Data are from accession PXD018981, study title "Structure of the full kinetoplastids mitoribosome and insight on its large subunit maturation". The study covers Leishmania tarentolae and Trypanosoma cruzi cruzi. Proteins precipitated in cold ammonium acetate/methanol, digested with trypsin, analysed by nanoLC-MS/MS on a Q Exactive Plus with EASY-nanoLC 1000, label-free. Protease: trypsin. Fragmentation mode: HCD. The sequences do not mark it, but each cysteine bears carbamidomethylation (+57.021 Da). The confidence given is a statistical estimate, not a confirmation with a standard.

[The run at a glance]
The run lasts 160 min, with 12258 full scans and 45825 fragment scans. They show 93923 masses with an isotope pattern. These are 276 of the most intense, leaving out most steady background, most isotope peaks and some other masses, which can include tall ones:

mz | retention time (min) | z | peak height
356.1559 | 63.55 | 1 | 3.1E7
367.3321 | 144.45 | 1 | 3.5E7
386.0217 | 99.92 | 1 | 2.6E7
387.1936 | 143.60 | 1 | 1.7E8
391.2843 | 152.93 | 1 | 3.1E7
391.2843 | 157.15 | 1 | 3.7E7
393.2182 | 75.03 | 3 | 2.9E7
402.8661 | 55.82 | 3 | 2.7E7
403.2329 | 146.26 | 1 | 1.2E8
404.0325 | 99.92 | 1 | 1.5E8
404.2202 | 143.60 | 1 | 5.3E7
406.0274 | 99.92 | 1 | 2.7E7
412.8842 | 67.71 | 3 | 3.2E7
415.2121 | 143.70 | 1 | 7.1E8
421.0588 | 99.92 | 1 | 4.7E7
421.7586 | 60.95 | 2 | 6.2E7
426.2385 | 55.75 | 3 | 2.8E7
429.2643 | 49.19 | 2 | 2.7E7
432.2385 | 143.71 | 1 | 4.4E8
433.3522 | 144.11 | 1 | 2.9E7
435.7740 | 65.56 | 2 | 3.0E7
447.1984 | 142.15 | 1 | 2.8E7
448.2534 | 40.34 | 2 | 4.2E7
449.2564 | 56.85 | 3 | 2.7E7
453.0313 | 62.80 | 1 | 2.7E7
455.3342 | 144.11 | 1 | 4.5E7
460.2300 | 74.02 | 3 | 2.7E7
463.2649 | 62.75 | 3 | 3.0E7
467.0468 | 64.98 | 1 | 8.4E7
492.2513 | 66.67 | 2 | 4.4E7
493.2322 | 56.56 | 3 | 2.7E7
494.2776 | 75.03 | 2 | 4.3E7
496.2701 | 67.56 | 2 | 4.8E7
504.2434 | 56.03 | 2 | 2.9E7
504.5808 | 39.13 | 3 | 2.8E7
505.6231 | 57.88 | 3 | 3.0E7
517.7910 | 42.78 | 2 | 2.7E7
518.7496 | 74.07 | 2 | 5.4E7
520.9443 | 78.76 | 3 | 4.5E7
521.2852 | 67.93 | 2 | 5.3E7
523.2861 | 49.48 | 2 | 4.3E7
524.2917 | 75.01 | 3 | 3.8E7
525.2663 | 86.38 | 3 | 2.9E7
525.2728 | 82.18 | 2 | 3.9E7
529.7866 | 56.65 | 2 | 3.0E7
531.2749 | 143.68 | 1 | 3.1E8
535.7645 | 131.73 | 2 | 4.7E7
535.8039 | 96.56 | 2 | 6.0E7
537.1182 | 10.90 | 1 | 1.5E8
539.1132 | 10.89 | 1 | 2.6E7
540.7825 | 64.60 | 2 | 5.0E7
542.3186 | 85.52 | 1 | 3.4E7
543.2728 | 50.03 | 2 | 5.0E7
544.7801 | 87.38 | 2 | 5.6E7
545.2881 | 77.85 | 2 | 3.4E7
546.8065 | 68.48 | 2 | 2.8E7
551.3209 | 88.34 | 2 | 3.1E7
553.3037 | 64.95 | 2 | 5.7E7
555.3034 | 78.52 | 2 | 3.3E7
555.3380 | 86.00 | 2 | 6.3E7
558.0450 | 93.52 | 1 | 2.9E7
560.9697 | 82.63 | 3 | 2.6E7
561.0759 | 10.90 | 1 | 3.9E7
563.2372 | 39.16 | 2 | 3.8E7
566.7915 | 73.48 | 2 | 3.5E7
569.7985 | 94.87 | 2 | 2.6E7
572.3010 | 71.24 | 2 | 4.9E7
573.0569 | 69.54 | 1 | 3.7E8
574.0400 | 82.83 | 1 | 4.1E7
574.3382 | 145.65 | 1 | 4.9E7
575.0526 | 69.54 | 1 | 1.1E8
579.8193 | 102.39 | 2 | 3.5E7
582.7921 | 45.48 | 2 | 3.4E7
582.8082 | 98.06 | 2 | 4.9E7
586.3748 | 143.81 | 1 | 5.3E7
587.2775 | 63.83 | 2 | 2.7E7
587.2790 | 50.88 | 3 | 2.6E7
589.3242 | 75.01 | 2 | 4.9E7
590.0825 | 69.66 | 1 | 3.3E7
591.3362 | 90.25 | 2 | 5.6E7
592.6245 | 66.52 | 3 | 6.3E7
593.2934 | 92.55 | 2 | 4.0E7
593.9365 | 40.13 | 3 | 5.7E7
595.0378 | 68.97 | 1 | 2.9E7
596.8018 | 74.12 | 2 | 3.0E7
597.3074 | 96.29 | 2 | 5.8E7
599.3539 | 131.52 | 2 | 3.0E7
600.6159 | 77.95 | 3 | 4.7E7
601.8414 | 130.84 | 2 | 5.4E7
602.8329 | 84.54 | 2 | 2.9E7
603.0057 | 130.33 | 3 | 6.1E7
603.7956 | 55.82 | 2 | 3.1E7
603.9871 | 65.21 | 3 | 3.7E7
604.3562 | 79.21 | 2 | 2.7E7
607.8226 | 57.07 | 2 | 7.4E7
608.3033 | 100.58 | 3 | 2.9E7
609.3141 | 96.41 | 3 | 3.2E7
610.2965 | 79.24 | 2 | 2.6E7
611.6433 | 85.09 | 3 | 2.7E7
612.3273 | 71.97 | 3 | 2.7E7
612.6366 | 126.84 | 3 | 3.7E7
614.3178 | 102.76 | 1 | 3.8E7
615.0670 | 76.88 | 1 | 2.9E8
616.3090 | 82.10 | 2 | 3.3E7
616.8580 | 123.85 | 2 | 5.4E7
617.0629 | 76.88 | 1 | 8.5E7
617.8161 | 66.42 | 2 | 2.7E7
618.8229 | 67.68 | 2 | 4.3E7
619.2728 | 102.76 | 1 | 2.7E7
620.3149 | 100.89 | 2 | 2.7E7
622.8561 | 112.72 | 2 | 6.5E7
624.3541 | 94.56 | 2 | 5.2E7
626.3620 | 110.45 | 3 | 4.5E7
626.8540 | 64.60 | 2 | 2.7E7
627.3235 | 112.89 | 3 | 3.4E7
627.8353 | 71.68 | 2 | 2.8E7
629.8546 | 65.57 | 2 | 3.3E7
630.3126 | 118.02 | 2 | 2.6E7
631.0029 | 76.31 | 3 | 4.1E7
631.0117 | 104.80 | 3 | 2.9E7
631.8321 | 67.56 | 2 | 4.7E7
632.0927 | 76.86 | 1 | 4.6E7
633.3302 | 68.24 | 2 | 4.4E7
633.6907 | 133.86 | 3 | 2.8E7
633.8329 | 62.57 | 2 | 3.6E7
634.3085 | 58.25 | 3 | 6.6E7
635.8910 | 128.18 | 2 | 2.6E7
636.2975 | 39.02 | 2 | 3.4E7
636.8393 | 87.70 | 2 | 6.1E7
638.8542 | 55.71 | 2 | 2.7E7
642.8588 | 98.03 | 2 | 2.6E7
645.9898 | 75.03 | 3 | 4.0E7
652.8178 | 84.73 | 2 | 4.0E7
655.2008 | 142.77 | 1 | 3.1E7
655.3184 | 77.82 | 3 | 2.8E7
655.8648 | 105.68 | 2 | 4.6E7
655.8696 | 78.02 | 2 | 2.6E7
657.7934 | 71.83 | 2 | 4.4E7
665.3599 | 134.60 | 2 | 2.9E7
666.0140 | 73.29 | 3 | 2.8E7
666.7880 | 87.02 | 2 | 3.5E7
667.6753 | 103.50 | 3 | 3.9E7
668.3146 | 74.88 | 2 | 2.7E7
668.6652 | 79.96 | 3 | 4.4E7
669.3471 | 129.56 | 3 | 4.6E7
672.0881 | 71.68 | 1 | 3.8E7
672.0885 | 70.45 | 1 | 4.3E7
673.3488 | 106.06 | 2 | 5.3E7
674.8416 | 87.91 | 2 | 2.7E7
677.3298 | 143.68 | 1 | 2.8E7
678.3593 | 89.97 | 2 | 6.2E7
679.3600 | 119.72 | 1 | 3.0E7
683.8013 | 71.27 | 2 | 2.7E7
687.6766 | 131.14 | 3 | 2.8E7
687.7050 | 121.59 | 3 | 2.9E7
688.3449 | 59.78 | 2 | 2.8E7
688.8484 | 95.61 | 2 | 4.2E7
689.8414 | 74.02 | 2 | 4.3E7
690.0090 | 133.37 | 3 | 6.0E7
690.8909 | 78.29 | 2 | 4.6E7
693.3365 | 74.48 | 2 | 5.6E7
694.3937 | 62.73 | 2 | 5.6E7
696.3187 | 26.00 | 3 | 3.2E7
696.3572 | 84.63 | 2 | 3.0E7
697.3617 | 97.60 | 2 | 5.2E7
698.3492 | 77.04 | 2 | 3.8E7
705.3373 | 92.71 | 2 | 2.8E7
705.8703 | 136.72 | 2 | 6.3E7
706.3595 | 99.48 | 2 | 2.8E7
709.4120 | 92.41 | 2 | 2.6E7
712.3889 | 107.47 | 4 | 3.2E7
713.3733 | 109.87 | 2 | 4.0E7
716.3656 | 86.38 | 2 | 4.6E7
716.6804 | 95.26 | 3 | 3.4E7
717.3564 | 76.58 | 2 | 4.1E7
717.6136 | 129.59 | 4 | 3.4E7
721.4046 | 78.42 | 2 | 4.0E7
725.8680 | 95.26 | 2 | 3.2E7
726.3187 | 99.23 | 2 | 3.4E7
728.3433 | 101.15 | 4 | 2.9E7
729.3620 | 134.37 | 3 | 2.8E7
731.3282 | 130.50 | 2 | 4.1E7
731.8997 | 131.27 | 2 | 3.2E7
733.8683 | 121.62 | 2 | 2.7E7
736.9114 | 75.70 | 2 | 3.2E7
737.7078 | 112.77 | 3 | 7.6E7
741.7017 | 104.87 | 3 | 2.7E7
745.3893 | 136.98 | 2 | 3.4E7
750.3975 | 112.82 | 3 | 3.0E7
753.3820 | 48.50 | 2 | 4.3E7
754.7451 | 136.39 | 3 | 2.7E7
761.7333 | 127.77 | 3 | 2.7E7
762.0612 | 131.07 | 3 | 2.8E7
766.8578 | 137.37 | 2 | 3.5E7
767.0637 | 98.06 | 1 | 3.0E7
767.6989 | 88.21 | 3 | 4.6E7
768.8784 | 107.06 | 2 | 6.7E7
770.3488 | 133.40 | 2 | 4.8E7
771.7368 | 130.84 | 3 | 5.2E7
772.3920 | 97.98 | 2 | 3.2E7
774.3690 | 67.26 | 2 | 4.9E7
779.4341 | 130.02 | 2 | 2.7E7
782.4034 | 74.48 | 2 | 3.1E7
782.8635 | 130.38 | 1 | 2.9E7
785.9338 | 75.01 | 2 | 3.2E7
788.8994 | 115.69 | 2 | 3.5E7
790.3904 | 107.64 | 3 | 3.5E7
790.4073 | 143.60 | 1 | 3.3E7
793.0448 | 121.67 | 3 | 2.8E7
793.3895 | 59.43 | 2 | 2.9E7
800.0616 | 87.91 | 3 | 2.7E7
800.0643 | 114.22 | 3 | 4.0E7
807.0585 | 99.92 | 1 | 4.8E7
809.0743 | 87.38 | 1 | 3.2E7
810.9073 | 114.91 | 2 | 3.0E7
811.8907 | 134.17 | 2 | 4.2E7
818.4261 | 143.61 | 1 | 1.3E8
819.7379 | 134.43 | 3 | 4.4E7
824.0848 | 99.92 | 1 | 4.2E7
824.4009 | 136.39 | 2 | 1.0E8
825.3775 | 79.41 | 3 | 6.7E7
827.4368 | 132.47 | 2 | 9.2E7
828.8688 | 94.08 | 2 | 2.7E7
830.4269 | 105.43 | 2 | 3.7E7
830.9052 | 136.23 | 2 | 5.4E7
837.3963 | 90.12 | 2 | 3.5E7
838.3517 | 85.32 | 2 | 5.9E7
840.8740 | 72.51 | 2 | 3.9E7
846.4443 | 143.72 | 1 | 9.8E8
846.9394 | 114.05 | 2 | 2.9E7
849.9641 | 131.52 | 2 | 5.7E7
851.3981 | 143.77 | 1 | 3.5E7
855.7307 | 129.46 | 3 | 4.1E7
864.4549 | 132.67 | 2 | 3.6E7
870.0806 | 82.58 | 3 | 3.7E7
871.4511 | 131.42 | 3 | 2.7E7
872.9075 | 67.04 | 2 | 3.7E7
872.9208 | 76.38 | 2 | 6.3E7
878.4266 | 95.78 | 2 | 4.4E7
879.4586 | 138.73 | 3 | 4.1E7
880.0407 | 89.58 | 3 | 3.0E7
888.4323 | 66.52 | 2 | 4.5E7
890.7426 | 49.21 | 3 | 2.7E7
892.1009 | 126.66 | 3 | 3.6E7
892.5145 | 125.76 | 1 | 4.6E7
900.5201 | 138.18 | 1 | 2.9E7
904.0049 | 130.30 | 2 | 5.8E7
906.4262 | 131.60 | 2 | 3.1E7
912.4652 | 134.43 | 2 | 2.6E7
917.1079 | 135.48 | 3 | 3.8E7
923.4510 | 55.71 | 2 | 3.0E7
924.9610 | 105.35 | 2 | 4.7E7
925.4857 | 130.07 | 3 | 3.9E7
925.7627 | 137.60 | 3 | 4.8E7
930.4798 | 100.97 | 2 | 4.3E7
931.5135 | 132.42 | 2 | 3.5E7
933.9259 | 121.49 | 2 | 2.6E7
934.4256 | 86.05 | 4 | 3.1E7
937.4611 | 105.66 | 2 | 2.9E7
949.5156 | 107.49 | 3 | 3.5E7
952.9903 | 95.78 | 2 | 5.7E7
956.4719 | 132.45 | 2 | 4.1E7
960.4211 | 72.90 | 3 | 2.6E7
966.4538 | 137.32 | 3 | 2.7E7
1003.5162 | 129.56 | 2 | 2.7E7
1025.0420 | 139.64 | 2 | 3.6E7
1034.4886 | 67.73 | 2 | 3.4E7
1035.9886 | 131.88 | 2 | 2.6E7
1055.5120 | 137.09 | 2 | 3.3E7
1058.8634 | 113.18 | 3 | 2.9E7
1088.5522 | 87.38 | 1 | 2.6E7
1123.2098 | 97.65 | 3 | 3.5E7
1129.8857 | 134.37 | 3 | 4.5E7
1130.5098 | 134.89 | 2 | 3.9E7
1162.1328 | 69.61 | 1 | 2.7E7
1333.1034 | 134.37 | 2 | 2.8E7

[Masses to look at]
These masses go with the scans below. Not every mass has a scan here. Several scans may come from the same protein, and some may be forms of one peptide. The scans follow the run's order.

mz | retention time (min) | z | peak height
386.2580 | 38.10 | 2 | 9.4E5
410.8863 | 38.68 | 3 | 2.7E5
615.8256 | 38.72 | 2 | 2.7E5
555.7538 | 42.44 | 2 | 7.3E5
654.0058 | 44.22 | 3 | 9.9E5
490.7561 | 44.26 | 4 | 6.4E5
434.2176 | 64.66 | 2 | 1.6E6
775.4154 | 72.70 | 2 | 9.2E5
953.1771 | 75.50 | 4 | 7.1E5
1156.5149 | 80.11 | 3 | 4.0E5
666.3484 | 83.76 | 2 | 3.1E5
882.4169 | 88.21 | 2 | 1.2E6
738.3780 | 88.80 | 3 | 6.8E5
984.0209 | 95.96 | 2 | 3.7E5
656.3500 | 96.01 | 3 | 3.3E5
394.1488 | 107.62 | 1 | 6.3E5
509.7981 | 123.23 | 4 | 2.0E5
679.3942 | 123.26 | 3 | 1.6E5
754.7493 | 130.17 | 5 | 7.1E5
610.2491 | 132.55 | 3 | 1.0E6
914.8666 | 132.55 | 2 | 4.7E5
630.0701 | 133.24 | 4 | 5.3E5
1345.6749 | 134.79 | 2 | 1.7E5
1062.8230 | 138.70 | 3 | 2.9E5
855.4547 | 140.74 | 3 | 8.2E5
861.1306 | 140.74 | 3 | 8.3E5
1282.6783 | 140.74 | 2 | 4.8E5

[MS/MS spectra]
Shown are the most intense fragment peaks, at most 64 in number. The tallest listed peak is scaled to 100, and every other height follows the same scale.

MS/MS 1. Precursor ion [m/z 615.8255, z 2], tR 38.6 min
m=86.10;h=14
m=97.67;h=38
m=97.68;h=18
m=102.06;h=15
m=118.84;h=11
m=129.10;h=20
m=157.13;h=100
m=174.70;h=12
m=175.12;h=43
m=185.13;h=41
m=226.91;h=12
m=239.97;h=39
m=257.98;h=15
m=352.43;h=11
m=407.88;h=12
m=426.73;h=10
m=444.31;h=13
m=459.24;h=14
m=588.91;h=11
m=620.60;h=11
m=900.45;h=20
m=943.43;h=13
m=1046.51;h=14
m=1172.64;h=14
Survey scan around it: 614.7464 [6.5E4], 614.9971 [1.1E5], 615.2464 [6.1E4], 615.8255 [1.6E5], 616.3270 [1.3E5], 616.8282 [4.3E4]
Interpretation: AIESEQERLR
Assignment confidence: 0.85
What each peak is: 157.13 is a2; 175.12 is y1; 185.13 is b2; 900.45 is y7-NH3; 102.06 is imm. E; 459.24 is y7++; 1046.51 is y8; 86.10 is imm. L/I; 444.31 is y3; 943.43 is b8

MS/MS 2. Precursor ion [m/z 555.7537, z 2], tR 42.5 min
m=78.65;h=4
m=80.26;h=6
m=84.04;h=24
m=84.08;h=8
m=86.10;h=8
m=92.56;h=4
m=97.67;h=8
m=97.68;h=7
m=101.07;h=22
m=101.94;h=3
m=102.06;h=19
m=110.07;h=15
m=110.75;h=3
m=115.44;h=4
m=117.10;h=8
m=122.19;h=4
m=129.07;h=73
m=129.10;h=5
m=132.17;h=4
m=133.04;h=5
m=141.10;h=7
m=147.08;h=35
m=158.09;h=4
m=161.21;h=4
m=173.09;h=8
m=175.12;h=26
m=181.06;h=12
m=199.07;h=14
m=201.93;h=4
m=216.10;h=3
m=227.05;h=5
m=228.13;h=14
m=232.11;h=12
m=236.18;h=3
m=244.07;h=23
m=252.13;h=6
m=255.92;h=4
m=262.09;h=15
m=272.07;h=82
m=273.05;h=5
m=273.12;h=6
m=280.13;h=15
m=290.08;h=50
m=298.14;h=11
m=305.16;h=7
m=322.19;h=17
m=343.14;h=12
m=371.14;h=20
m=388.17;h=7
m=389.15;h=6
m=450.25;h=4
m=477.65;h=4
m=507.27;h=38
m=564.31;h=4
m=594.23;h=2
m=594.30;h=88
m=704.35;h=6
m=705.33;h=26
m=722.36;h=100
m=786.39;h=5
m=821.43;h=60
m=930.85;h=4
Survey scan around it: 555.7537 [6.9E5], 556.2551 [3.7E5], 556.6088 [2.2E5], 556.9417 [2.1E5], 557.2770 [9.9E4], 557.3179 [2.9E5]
Interpretation: ECVQSGQFR
Assignment confidence: 0.99
What each peak is: 722.36 is y6; 594.30 is y5; 272.07 is b2-H2O; 821.43 is y7; 290.08 is b2; 507.27 is y4; 175.12 is y1; 705.33 is y6-NH3; 84.04 is imm. E-H2O; 101.07 is imm. Q; 371.14 is b3-H2O; 102.06 is a1; 322.19 is y2; 262.09 is a2; 228.13 is int VQ; 305.16 is y2-NH3; 388.17 is int CVQ; 273.12 is int QSG; 389.15 is b3; 704.35 is y6-H2O; 133.04 is imm. C(cam); 450.25 is y3; 158.09 is y1-NH3; 216.10 is int QS

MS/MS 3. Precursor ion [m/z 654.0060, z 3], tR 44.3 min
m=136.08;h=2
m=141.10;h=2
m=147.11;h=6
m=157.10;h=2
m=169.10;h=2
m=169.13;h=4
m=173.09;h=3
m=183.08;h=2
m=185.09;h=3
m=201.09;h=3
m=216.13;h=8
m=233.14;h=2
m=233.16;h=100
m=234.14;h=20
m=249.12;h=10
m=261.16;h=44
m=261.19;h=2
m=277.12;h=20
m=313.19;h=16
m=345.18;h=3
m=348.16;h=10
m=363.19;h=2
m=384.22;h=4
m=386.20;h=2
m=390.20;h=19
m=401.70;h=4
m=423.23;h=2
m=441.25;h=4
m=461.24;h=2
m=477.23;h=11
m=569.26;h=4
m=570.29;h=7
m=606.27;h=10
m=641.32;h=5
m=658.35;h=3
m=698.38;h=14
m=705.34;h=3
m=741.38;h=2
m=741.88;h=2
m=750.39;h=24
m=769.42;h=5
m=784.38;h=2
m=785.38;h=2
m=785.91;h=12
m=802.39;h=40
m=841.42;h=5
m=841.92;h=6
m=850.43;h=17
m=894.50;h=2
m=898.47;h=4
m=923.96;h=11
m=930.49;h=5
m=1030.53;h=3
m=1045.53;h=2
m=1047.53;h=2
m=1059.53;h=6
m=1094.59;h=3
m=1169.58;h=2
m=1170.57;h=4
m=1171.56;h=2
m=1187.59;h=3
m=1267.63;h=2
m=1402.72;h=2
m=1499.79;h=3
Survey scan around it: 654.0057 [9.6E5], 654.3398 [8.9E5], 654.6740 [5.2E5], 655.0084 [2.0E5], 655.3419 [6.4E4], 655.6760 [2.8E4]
Interpretation: IFEAPSKQEKPVENESK
Assignment confidence: 0.99
What each peak is: 233.16 is a2; 261.16 is b2; 802.39 is y7; 750.39 is y13++; 277.12 is int FE; 234.14 is y2; 390.20 is b3; 850.43 is y15++; 313.19 is int PSK; 698.38 is int PSKQEK; 785.91 is y14++; 923.96 is y16++; 477.23 is y4; 249.12 is int FE-CO; 348.16 is int FEA; 606.27 is y5; 216.13 is y2-H2O; 147.11 is y1; 841.92 is y15-H2O++ iso1; 1059.53 is y9; 930.49 is y8; 841.42 is y15-H2O++; 569.26 is int PVENE; 401.70 is y7++; 441.25 is int PSKQ; 1170.57 is y10-NH3; 384.22 is int APSK; 201.09 is int EA; 173.09 is y3-H2O++; 1187.59 is y10; 705.34 is y6; 658.35 is y11++; 185.09 is int PS; 345.18 is y3-H2O; 1030.53 is b9; 461.24 is b4; 741.88 is y13-H2O++ iso1; 363.19 is y3; 183.08 is int EA-H2O; 741.38 is y13-H2O++; 157.10 is int PS-CO; 1169.58 is y10-H2O; 1402.72 is y12; 169.10 is int AP; 141.10 is int AP-CO; 386.20 is int KQE; 784.38 is y7-H2O

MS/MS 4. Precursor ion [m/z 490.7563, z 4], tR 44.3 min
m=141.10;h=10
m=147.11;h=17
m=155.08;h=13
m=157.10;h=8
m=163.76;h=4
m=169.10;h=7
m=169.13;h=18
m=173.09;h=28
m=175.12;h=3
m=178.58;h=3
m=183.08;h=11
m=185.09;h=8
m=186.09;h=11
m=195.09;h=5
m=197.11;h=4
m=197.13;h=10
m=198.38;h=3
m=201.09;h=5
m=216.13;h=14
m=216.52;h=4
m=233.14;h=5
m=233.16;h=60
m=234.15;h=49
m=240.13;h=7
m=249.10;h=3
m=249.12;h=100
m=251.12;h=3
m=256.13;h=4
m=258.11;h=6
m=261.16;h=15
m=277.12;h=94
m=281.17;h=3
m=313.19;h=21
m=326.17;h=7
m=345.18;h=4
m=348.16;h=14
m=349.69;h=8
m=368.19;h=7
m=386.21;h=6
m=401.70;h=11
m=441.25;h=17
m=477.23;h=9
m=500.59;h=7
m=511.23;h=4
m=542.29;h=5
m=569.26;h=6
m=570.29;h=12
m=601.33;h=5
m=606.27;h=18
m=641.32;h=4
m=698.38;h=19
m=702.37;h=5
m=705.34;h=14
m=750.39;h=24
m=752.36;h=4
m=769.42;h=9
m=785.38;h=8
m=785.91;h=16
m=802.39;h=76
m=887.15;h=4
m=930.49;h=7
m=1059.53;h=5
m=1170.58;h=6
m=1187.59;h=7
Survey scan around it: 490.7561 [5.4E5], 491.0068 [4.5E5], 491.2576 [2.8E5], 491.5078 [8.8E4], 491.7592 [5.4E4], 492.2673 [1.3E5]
The same neutral mass as scan 3, at another charge and at about the same time. The peaks in common include scan 3's y6, y7, y7++, y8, y9, y10, y13++ and y14++.
Interpretation: IFEAPSKQEKPVENESK
Assignment confidence: 0.99
What each peak is: 249.12 is int FE-CO; 277.12 is int FE; 802.39 is y7; 233.16 is a2; 234.15 is y2; 173.09 is y3-H2O++; 750.39 is y13++; 313.19 is int PSK; 698.38 is int PSKQEK; 169.13 is int PV-CO; 606.27 is y5; 147.11 is y1; 441.25 is int PSKQ; 785.91 is y14++; 261.16 is b2; 348.16 is int FEA; 705.34 is y6; 216.13 is y2-H2O; 570.29 is int PSKQE; 401.70 is y7++; 183.08 is int EA-H2O; 141.10 is int AP-CO; 197.13 is int PV; 477.23 is y4; 185.09 is int PS; 157.10 is int PS-CO; 169.10 is int AP; 500.59 is y13+++; 326.17 is int PVE; 1187.59 is y10; 930.49 is y8; 368.19 is int KQE-H2O; 386.21 is int KQE; 258.11 is int QE; 1059.53 is y9; 201.09 is int EA; 256.13 is int APS; 345.18 is y3-H2O

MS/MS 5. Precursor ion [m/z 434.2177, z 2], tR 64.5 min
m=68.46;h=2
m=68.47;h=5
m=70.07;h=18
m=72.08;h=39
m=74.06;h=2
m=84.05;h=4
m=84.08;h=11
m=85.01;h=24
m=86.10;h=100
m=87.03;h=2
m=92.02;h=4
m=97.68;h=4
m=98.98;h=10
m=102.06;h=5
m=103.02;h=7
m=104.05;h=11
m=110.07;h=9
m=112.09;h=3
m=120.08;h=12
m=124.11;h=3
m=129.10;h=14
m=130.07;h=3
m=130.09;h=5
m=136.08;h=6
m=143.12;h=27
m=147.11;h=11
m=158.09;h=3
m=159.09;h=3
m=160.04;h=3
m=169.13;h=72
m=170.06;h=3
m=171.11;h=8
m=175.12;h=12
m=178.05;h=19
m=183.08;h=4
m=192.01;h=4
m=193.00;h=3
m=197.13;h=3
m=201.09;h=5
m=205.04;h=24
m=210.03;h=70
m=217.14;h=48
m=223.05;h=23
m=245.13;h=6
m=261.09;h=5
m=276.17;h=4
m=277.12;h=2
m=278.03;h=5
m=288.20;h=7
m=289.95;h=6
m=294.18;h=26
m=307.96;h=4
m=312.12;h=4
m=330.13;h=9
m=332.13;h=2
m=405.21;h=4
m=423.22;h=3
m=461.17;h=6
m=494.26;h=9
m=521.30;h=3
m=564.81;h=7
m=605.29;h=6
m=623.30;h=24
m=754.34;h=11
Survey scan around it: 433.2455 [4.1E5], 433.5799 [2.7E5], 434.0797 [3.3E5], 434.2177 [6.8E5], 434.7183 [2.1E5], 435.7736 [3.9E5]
Interpretation: LMEAEFK
Assignment confidence: 0.99
What each peak is: 86.10 is imm. L/I; 217.14 is a2; 294.18 is y2; 623.30 is y5; 129.10 is y1-H2O; 120.08 is imm. F; 84.08 is imm. K-NH3; 754.34 is y6; 104.05 is imm. M; 147.11 is y1; 330.13 is int EAE; 494.26 is y4; 605.29 is y5-H2O; 245.13 is b2; 461.17 is int MEAE; 130.09 is y1-NH3; 102.06 is imm. E; 84.05 is imm. E-H2O; 405.21 is y3-H2O; 276.17 is y2-H2O; 312.12 is int EAE-H2O; 423.22 is y3; 332.13 is int MEA

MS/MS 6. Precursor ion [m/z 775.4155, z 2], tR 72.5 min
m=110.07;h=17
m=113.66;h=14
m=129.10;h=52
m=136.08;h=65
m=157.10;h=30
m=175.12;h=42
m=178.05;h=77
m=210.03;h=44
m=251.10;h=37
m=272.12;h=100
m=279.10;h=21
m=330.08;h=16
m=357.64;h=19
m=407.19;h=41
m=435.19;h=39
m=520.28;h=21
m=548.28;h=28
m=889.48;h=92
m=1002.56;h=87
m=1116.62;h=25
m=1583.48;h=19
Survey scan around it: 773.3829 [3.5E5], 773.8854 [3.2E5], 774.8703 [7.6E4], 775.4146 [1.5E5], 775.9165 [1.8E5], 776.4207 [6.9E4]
Interpretation: GVDYIITTDRPATK
Assignment confidence: 0.90
What each peak is: 272.12 is b3; 889.48 is y8; 1002.56 is y9; 136.08 is imm. Y; 129.10 is a2; 407.19 is a4; 435.19 is b4; 251.10 is int DY-CO; 157.10 is b2; 548.28 is b5; 520.28 is a5; 279.10 is int DY

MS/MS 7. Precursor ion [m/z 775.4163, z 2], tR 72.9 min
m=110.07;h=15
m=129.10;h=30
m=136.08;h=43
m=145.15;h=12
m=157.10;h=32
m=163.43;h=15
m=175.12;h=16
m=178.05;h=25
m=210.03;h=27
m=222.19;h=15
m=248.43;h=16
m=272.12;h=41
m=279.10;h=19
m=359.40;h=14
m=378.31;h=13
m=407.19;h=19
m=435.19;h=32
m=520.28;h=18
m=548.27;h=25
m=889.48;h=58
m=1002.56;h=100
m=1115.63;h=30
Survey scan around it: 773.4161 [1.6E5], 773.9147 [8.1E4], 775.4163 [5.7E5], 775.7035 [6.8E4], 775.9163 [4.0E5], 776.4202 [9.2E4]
The same precursor as scan 6 and at about the same time. The peaks in common include that scan's b2, b3, b4, b5, y8 and y9.
Interpretation: GVDYIITTDRPATK
Assignment confidence: 0.90
What each peak is: 1002.56 is y9; 889.48 is y8; 136.08 is imm. Y; 272.12 is b3; 435.19 is b4; 157.10 is b2; 1115.63 is y10; 129.10 is a2; 548.27 is b5; 279.10 is int DY; 520.28 is a5

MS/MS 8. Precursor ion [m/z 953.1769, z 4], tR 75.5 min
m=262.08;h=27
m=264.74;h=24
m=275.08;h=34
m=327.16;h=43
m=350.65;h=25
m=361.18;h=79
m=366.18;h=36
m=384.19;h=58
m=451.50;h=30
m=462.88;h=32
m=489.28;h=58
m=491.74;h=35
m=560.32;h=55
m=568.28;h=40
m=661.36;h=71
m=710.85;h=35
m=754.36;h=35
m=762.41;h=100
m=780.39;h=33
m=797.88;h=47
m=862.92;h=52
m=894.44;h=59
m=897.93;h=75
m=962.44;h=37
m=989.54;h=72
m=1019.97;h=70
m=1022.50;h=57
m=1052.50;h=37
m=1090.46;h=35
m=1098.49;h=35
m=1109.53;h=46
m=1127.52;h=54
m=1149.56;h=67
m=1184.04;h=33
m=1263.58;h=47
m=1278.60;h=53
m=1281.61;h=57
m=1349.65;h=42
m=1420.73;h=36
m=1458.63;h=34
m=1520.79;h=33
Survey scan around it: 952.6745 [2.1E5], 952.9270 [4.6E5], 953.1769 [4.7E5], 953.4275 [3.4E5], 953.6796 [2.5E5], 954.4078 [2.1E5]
Interpretation: GAPSAASTHLESATCNGGTNEAESSAAECNLTTAKGER at M+2
Assignment confidence: 0.95
What each peak is: 762.41 is y7; 361.18 is y3; 897.93 is y17++; 989.54 is y9; 661.36 is y6; 1149.56 is y10; 384.19 is b5; 489.28 is y4; 1022.50 is b11; 1281.61 is b14; 560.32 is y5; 1278.60 is y11; 797.88 is y15++; 1263.58 is b14-H2O; 1109.53 is b12; 327.16 is int APSA; 1349.65 is y12; 962.44 is y18++; 366.18 is b5-H2O; 1098.49 is y21++; 710.85 is y13++; 754.36 is y14++; 275.08 is int CN; 1184.04 is y23++; 262.08 is int TC

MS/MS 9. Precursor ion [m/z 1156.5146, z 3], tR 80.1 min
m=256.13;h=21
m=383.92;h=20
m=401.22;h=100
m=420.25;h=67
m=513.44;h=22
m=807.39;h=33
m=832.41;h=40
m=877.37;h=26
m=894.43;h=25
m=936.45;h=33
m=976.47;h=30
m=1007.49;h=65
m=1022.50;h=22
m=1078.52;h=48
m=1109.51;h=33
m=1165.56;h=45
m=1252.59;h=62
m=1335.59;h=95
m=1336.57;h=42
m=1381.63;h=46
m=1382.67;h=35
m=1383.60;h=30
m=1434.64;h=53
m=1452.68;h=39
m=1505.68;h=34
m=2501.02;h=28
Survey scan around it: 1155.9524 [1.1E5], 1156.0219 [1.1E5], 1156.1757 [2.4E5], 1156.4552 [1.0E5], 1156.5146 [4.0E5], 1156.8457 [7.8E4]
Interpretation: GAPSAASTHLESATCNGGTNEAESSAAECNLTTAK at M+2
Assignment confidence: 0.85
What each peak is: 420.25 is y4; 1007.49 is y9; 1252.59 is y12; 1434.64 is y14-H2O; 1078.52 is y10; 1381.63 is y13; 1165.56 is y11; 1452.68 is y14; 936.45 is y8; 1109.51 is b12; 807.39 is y7; 877.37 is b19-NH3++; 1022.50 is b11; 256.13 is int APS

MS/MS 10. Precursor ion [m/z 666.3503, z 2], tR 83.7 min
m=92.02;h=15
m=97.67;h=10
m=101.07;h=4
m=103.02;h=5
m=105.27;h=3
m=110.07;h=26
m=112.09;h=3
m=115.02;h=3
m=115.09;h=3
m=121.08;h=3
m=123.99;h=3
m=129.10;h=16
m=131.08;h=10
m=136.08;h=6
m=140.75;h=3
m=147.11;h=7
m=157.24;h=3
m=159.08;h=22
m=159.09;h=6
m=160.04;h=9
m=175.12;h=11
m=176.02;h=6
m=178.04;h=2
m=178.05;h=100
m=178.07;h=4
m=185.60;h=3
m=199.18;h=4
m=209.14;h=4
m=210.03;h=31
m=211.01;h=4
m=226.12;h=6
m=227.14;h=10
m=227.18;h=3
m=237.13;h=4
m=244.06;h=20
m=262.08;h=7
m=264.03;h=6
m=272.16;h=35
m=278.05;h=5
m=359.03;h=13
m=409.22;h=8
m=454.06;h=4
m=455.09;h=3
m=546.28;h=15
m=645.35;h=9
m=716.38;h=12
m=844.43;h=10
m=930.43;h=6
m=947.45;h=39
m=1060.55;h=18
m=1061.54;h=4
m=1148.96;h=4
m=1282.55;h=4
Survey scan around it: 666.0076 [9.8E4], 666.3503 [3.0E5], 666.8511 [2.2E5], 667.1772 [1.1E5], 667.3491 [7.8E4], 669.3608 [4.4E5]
Interpretation: [Acetyl]-M[Oxidation]LSRVAAAMAPR
Assignment confidence: 0.50
What each peak is: 1060.55 is b10; 546.28 is b4; 716.38 is b6; 175.12 is y1; 645.35 is b5; 112.09 is imm. R-NH3

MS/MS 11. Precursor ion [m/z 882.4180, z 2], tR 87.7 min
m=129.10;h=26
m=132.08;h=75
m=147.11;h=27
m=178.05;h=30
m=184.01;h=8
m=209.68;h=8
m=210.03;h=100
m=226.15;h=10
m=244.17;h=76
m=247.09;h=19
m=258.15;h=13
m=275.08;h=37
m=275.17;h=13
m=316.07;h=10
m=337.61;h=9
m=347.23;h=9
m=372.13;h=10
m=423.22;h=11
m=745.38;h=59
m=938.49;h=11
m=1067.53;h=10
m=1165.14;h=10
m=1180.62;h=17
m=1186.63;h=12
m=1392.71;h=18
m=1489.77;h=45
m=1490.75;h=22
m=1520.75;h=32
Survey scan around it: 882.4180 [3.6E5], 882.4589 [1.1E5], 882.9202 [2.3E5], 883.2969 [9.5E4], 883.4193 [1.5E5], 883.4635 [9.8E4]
Interpretation: NCPPDLETYNATLQK
Assignment confidence: 0.99
What each peak is: 745.38 is y13++; 1489.77 is y13; 275.08 is b2; 147.11 is y1; 129.10 is y1-H2O; 247.09 is a2; 1392.71 is y12; 1180.62 is y10; 258.15 is y2-NH3; 275.17 is y2; 423.22 is int PPDL; 938.49 is y8; 1067.53 is y9; 372.13 is b3

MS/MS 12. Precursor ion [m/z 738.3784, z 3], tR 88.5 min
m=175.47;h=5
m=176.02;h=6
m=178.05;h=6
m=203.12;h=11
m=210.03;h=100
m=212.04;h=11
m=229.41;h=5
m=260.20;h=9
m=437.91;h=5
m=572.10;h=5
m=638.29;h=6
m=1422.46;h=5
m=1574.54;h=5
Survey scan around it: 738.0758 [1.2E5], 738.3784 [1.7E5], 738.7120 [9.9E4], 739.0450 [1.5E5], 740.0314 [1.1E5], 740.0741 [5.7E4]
Interpretation: ADGKEHPSTLAQQQSLFDIK
Assignment confidence: 0.60
What each peak is: 260.20 is y2; 638.29 is b6

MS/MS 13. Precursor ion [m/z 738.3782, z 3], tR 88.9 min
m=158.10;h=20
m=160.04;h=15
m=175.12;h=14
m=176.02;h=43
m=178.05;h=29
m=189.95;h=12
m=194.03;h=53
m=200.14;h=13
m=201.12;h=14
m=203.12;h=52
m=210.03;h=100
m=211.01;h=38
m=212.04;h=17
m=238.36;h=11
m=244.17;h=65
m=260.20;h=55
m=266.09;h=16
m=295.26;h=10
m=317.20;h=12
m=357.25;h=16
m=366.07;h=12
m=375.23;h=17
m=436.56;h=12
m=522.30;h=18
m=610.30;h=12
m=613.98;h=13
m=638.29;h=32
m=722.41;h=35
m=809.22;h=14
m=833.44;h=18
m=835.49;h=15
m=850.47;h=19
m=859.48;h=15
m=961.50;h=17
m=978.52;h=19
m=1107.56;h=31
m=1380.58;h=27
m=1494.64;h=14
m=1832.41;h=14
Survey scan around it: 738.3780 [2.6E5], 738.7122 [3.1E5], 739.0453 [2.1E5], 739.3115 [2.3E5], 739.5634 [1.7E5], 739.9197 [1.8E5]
Interpretation: ADGKEHPSTLAQQQSLFDIK
Assignment confidence: 0.90
What each peak is: 260.20 is y2; 722.41 is y6; 638.29 is b6; 1107.56 is b11; 978.52 is y8; 850.47 is y7; 833.44 is y7-NH3; 522.30 is y4; 375.23 is y3; 961.50 is y8-NH3

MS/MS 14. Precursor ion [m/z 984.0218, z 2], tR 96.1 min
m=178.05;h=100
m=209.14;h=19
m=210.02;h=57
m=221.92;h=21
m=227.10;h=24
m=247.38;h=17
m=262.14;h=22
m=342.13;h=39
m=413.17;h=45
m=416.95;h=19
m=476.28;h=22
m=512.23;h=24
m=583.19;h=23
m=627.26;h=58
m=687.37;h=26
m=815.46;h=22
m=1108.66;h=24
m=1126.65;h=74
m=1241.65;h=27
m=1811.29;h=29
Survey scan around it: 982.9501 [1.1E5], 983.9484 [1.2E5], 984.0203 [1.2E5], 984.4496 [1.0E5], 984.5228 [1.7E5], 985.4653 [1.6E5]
Interpretation: LTPEDAVDPLTKPTNIDK
Assignment confidence: 0.90
What each peak is: 1126.65 is y10; 627.26 is int PEDAVD; 413.17 is int PEDA; 342.13 is int PED; 687.37 is y6; 262.14 is y2; 815.46 is y7

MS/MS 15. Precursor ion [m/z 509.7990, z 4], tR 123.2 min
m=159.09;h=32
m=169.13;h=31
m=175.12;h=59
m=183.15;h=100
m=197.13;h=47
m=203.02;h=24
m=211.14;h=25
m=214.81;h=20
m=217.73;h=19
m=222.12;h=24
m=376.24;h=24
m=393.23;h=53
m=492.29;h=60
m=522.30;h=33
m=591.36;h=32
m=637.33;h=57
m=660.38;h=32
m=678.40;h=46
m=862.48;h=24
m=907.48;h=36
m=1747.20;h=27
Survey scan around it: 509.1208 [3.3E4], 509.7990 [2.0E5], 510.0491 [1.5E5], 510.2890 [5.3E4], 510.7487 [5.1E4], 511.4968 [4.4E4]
Interpretation: AALHVVSVPIGNLKDFSLR
Assignment confidence: 0.90
What each peak is: 183.15 is int PI-CO; 492.29 is b5; 175.12 is y1; 637.33 is y5; 393.23 is b4; 197.13 is int VP; 678.40 is b7; 522.30 is y4; 660.38 is b7-H2O; 591.36 is b6; 169.13 is int VP-CO; 211.14 is int PI

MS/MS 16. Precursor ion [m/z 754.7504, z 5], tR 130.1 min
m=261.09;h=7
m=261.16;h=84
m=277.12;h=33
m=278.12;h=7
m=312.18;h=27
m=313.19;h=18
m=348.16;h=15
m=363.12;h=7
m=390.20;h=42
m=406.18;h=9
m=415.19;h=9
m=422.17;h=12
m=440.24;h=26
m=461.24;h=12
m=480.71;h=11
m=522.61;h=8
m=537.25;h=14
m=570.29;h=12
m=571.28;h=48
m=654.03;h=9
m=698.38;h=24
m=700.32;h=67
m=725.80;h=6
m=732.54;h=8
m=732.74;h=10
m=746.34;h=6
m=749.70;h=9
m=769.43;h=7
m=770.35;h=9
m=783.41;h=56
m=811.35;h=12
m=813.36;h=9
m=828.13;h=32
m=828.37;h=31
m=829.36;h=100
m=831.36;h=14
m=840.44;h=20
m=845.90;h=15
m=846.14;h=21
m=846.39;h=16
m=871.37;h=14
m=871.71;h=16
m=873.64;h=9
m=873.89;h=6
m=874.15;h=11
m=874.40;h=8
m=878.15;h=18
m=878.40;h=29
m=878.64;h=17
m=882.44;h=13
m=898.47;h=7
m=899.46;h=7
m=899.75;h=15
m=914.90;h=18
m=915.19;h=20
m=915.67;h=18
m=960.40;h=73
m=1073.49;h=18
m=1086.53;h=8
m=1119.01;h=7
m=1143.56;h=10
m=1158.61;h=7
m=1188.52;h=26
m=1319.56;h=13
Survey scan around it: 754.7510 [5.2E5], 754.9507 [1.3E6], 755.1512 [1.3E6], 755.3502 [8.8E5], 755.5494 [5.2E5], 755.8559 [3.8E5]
Against scan 3, this peptide measures about 1809.72 Da heavier. Recurring here: scan 3's b2, b3 and b4.
Interpretation: IFEAPSKQEKPVENESKFCAMMDLMEEMQHR
Assignment confidence: 0.90
What each peak is: 829.36 is y6; 261.16 is b2; 960.40 is y7; 700.32 is y5; 571.28 is y4; 390.20 is b3; 277.12 is int FE; 312.18 is y2; 440.24 is y3; 1188.52 is y9; 698.38 is int PSKQEK; 1073.49 is y8; 313.19 is int PSK; 899.75 is b23+++; 348.16 is int FEA; 537.25 is y8++; 871.37 is y21+++; 1319.56 is y10; 570.29 is int PSKQE; 811.35 is y6-H2O; 461.24 is b4; 480.71 is y7++; 415.19 is y6++; 406.18 is y6-H2O++; 1158.61 is b10; 363.12 is int CAM; 261.09 is int ME; 725.80 is y11++

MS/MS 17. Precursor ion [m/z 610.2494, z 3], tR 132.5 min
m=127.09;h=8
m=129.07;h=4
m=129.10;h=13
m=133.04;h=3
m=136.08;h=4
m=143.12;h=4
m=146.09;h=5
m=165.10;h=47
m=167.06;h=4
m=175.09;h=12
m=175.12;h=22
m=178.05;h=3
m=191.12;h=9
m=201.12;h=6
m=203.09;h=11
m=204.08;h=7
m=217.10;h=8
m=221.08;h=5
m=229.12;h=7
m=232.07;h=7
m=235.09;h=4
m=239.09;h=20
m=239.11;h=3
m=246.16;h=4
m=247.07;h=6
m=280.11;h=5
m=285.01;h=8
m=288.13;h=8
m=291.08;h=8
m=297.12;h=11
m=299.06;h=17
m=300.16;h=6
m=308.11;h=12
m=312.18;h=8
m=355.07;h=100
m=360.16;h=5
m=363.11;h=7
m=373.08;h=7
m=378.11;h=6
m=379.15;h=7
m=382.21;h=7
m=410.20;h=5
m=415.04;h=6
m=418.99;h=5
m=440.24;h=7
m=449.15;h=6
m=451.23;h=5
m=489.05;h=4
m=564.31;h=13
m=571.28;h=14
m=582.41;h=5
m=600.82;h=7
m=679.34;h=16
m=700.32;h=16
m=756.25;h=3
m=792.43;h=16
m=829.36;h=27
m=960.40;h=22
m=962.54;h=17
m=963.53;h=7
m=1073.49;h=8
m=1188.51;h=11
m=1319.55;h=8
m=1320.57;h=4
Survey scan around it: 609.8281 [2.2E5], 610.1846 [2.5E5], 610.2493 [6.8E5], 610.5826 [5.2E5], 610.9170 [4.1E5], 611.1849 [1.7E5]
Compared with scan 16, this peptide measures about 1940.99 Da lighter. Shared peaks include that scan's y3, y4, y5, y6, y7, y8, y9 and y10.
Interpretation: FCAMMDLMEEMQHR
Assignment confidence: 0.99
What each peak is: 829.36 is y6; 175.12 is y1; 960.40 is y7; 700.32 is y5; 571.28 is y4; 308.11 is b2; 1188.51 is y9; 312.18 is y2; 1073.49 is y8; 1319.55 is y10; 363.11 is int CAM; 440.24 is y3; 379.15 is b3; 378.11 is int MMD; 449.15 is int AMMD; 280.11 is a2; 360.16 is int MDL; 133.04 is imm. C(cam); 756.25 is b6
Probable co-eluting peptide: LDALAKQQGLLDLFER (3+), giving 229.12 is b2; 300.16 is b3; 451.23 is y3; 564.31 is y4; 679.34 is y5; 792.43 is y6; 962.54 is y8

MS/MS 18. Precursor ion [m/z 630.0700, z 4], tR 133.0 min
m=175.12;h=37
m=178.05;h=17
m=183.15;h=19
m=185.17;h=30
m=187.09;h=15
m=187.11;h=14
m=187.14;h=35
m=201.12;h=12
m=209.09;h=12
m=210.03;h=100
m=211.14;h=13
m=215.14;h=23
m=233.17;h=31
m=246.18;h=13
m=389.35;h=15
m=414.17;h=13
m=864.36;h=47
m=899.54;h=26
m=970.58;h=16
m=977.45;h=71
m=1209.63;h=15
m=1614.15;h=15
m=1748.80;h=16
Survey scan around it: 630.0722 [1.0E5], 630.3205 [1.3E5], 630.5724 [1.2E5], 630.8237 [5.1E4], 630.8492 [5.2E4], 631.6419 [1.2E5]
Interpretation: no peptide assigned

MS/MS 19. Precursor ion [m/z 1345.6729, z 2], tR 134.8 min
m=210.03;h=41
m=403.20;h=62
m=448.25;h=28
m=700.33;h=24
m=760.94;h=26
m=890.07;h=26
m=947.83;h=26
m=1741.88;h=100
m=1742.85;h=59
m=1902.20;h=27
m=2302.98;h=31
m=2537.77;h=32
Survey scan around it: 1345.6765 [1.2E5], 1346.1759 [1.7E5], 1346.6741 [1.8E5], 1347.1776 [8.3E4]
Interpretation: SMALVTTSGTPCIGDVGGELVQEIQK
Assignment confidence: 0.60
What each peak is: 1741.88 is y16; 403.20 is b4

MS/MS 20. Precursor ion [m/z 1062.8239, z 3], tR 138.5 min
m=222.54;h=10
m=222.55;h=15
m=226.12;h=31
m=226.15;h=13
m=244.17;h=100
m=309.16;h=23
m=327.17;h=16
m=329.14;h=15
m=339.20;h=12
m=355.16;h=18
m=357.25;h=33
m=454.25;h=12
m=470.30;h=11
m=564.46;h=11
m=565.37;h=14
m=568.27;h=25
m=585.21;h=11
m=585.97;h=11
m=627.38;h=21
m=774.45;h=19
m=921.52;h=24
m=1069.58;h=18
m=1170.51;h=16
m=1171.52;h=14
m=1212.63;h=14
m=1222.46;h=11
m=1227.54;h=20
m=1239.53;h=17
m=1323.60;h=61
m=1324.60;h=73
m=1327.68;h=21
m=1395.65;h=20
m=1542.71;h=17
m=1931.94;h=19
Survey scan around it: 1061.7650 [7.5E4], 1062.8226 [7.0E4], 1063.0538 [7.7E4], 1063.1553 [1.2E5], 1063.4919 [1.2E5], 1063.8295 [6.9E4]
Interpretation: AGAEPAADDDTGVSPQTFEDGSFFFGNVLPK
Assignment confidence: 0.90
What each peak is: 244.17 is y2; 357.25 is y3; 568.27 is b7; 921.52 is y8; 309.16 is int PQT-H2O; 1327.68 is y12; 627.38 is y6; 774.45 is y7; 355.16 is int GAEP; 327.17 is int PQT; 1170.51 is b13; 329.14 is b4; 1212.63 is y11; 226.15 is y2-H2O

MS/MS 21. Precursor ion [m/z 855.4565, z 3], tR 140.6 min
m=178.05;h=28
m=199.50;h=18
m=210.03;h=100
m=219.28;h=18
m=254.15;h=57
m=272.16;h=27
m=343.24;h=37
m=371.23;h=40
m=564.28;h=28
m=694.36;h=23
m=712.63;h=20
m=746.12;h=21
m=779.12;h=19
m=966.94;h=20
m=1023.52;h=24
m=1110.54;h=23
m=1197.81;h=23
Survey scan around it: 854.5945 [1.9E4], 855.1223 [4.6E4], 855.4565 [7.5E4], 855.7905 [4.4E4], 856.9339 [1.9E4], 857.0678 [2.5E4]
Interpretation: VTAVPGASALMSALAISGLTTSPYER at M+1
Assignment confidence: 0.60
What each peak is: 254.15 is b3-H2O; 371.23 is b4; 343.24 is a4; 564.28 is y4; 272.16 is b3; 1023.52 is y9; 1110.54 is y10

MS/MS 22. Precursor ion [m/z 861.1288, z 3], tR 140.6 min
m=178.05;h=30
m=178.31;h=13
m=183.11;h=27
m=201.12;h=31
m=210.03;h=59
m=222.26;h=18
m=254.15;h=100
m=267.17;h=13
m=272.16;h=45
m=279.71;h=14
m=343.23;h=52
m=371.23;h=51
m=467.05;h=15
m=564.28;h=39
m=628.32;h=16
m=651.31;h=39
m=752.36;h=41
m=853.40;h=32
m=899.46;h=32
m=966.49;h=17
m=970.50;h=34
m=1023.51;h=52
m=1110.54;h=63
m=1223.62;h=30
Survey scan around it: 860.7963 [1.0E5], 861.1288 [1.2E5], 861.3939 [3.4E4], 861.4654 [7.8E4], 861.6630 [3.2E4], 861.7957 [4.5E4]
Interpretation: VTAVPGASALM[Oxidation]SALAISGLTTSPYER at M+2
Assignment confidence: 0.90
What each peak is: 254.15 is b3-H2O; 1110.54 is y10; 343.23 is a4; 1023.51 is y9; 371.23 is b4; 272.16 is b3; 752.36 is y6; 651.31 is y5; 564.28 is y4; 853.40 is y7; 201.12 is b2; 1223.62 is y11; 183.11 is b2-H2O; 966.49 is y8

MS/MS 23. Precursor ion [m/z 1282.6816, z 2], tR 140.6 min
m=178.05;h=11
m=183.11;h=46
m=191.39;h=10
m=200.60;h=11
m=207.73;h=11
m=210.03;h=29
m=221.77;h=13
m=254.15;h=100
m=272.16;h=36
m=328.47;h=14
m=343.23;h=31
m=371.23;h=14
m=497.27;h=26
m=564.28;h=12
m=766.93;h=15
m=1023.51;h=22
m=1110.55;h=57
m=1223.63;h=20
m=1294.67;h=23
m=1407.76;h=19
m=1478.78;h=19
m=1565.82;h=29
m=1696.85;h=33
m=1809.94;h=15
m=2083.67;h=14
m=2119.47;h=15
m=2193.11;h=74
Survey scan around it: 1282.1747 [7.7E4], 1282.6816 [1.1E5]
Interpretation: VTAVPGASALMSALAISGLTTSPYER at M+1
Assignment confidence: 0.90
What each peak is: 254.15 is b3-H2O; 2193.11 is y22; 1110.55 is y10; 183.11 is b2-H2O; 272.16 is b3; 1696.85 is y16; 343.23 is a4; 1565.82 is y15; 497.27 is int PGASAL; 1294.67 is y12; 1023.51 is y9; 1223.63 is y11; 1478.78 is y14; 1407.76 is y13; 1809.94 is y17; 371.23 is b4; 564.28 is y4

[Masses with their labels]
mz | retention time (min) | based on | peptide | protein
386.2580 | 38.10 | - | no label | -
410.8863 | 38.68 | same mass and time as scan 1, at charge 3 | AIESEQERLR | Tetrapyrrole methylase domain-containing protein (A0A640KTB4)
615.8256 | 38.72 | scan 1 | AIESEQERLR | Tetrapyrrole methylase domain-containing protein (A0A640KTB4)
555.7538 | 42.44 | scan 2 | ECVQSGQFR | Protein P18, mitochondrial (Q25423)
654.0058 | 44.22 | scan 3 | IFEAPSKQEKPVENESK | Protein P18, mitochondrial (Q25423)
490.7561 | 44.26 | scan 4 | IFEAPSKQEKPVENESK | Protein P18, mitochondrial (Q25423)
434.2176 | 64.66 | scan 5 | LMEAEFK | Protein P18, mitochondrial (Q25423)
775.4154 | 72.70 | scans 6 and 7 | GVDYIITTDRPATK | Tetrapyrrole methylase domain-containing protein (A0A640KTB4)
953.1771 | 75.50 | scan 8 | GAPSAASTHLESATCNGGTNEAESSAAECNLTTAKGER at M+2 | Tetrapyrrole methylase domain-containing protein (A0A640KTB4)
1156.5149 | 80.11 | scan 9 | GAPSAASTHLESATCNGGTNEAESSAAECNLTTAK at M+2 | Tetrapyrrole methylase domain-containing protein (A0A640KTB4)
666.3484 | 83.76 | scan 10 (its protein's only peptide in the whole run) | [Acetyl]-M[Oxidation]LSRVAAAMAPR (only a guess) | Putative trans-sialidase, Group VIII (A0A2V2V579), if the peptide is right (rests on one peptide)
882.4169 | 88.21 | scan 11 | NCPPDLETYNATLQK | Protein P18, mitochondrial (Q25423)
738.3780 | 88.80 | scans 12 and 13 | ADGKEHPSTLAQQQSLFDIK | Protein P18, mitochondrial (Q25423)
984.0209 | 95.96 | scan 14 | LTPEDAVDPLTKPTNIDK | Tetrapyrrole methylase domain-containing protein (A0A640KTB4)
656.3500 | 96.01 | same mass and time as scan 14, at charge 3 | LTPEDAVDPLTKPTNIDK | Tetrapyrrole methylase domain-containing protein (A0A640KTB4)
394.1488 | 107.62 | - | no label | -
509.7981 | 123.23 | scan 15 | AALHVVSVPIGNLKDFSLR | Tetrapyrrole methylase domain-containing protein (A0A640KTB4)
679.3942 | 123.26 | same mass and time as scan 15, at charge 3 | AALHVVSVPIGNLKDFSLR | Tetrapyrrole methylase domain-containing protein (A0A640KTB4)
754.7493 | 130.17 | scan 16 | IFEAPSKQEKPVENESKFCAMMDLMEEMQHR | Protein P18, mitochondrial (Q25423)
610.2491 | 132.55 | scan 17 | FCAMMDLMEEMQHR | Protein P18, mitochondrial (Q25423)
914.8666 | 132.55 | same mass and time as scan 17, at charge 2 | FCAMMDLMEEMQHR | Protein P18, mitochondrial (Q25423)
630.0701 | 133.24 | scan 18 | no label | -
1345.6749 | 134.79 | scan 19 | SMALVTTSGTPCIGDVGGELVQEIQK (uncertain) | Tetrapyrrole methylase domain-containing protein (A0A640KTB4), if the peptide is right
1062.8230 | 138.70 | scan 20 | AGAEPAADDDTGVSPQTFEDGSFFFGNVLPK | Tetrapyrrole methylase domain-containing protein (A0A640KTB4)
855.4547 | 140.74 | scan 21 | VTAVPGASALMSALAISGLTTSPYER at M+1 (uncertain) | Tetrapyrrole methylase domain-containing protein (A0A640KTB4), if the peptide is right
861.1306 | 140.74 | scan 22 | VTAVPGASALM[Oxidation]SALAISGLTTSPYER at M+2 | Tetrapyrrole methylase domain-containing protein (A0A640KTB4)
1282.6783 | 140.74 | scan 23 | VTAVPGASALMSALAISGLTTSPYER at M+1 | Tetrapyrrole methylase domain-containing protein (A0A640KTB4)

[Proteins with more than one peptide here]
- Scans 1, 6, 7, 8, 9, 14, 15, 20, 22 and 23: 8 peptides of Tetrapyrrole methylase domain-containing protein (LtaPh_3533900, A0A640KTB4). These scans cover residues 72-108, 115-128, 196-221, 227-257, 377-414 and 439-448 of its 462 residues. Scans 19 and 21 may belong here too.
- Scans 2, 3, 4, 5, 11, 13, 16 and 17: 7 peptides of Protein P18, mitochondrial (Q25423). These scans cover residues 64-109, 125-133, 141-147 and 166-185 of its 187 residues. Scan 12 may belong here too.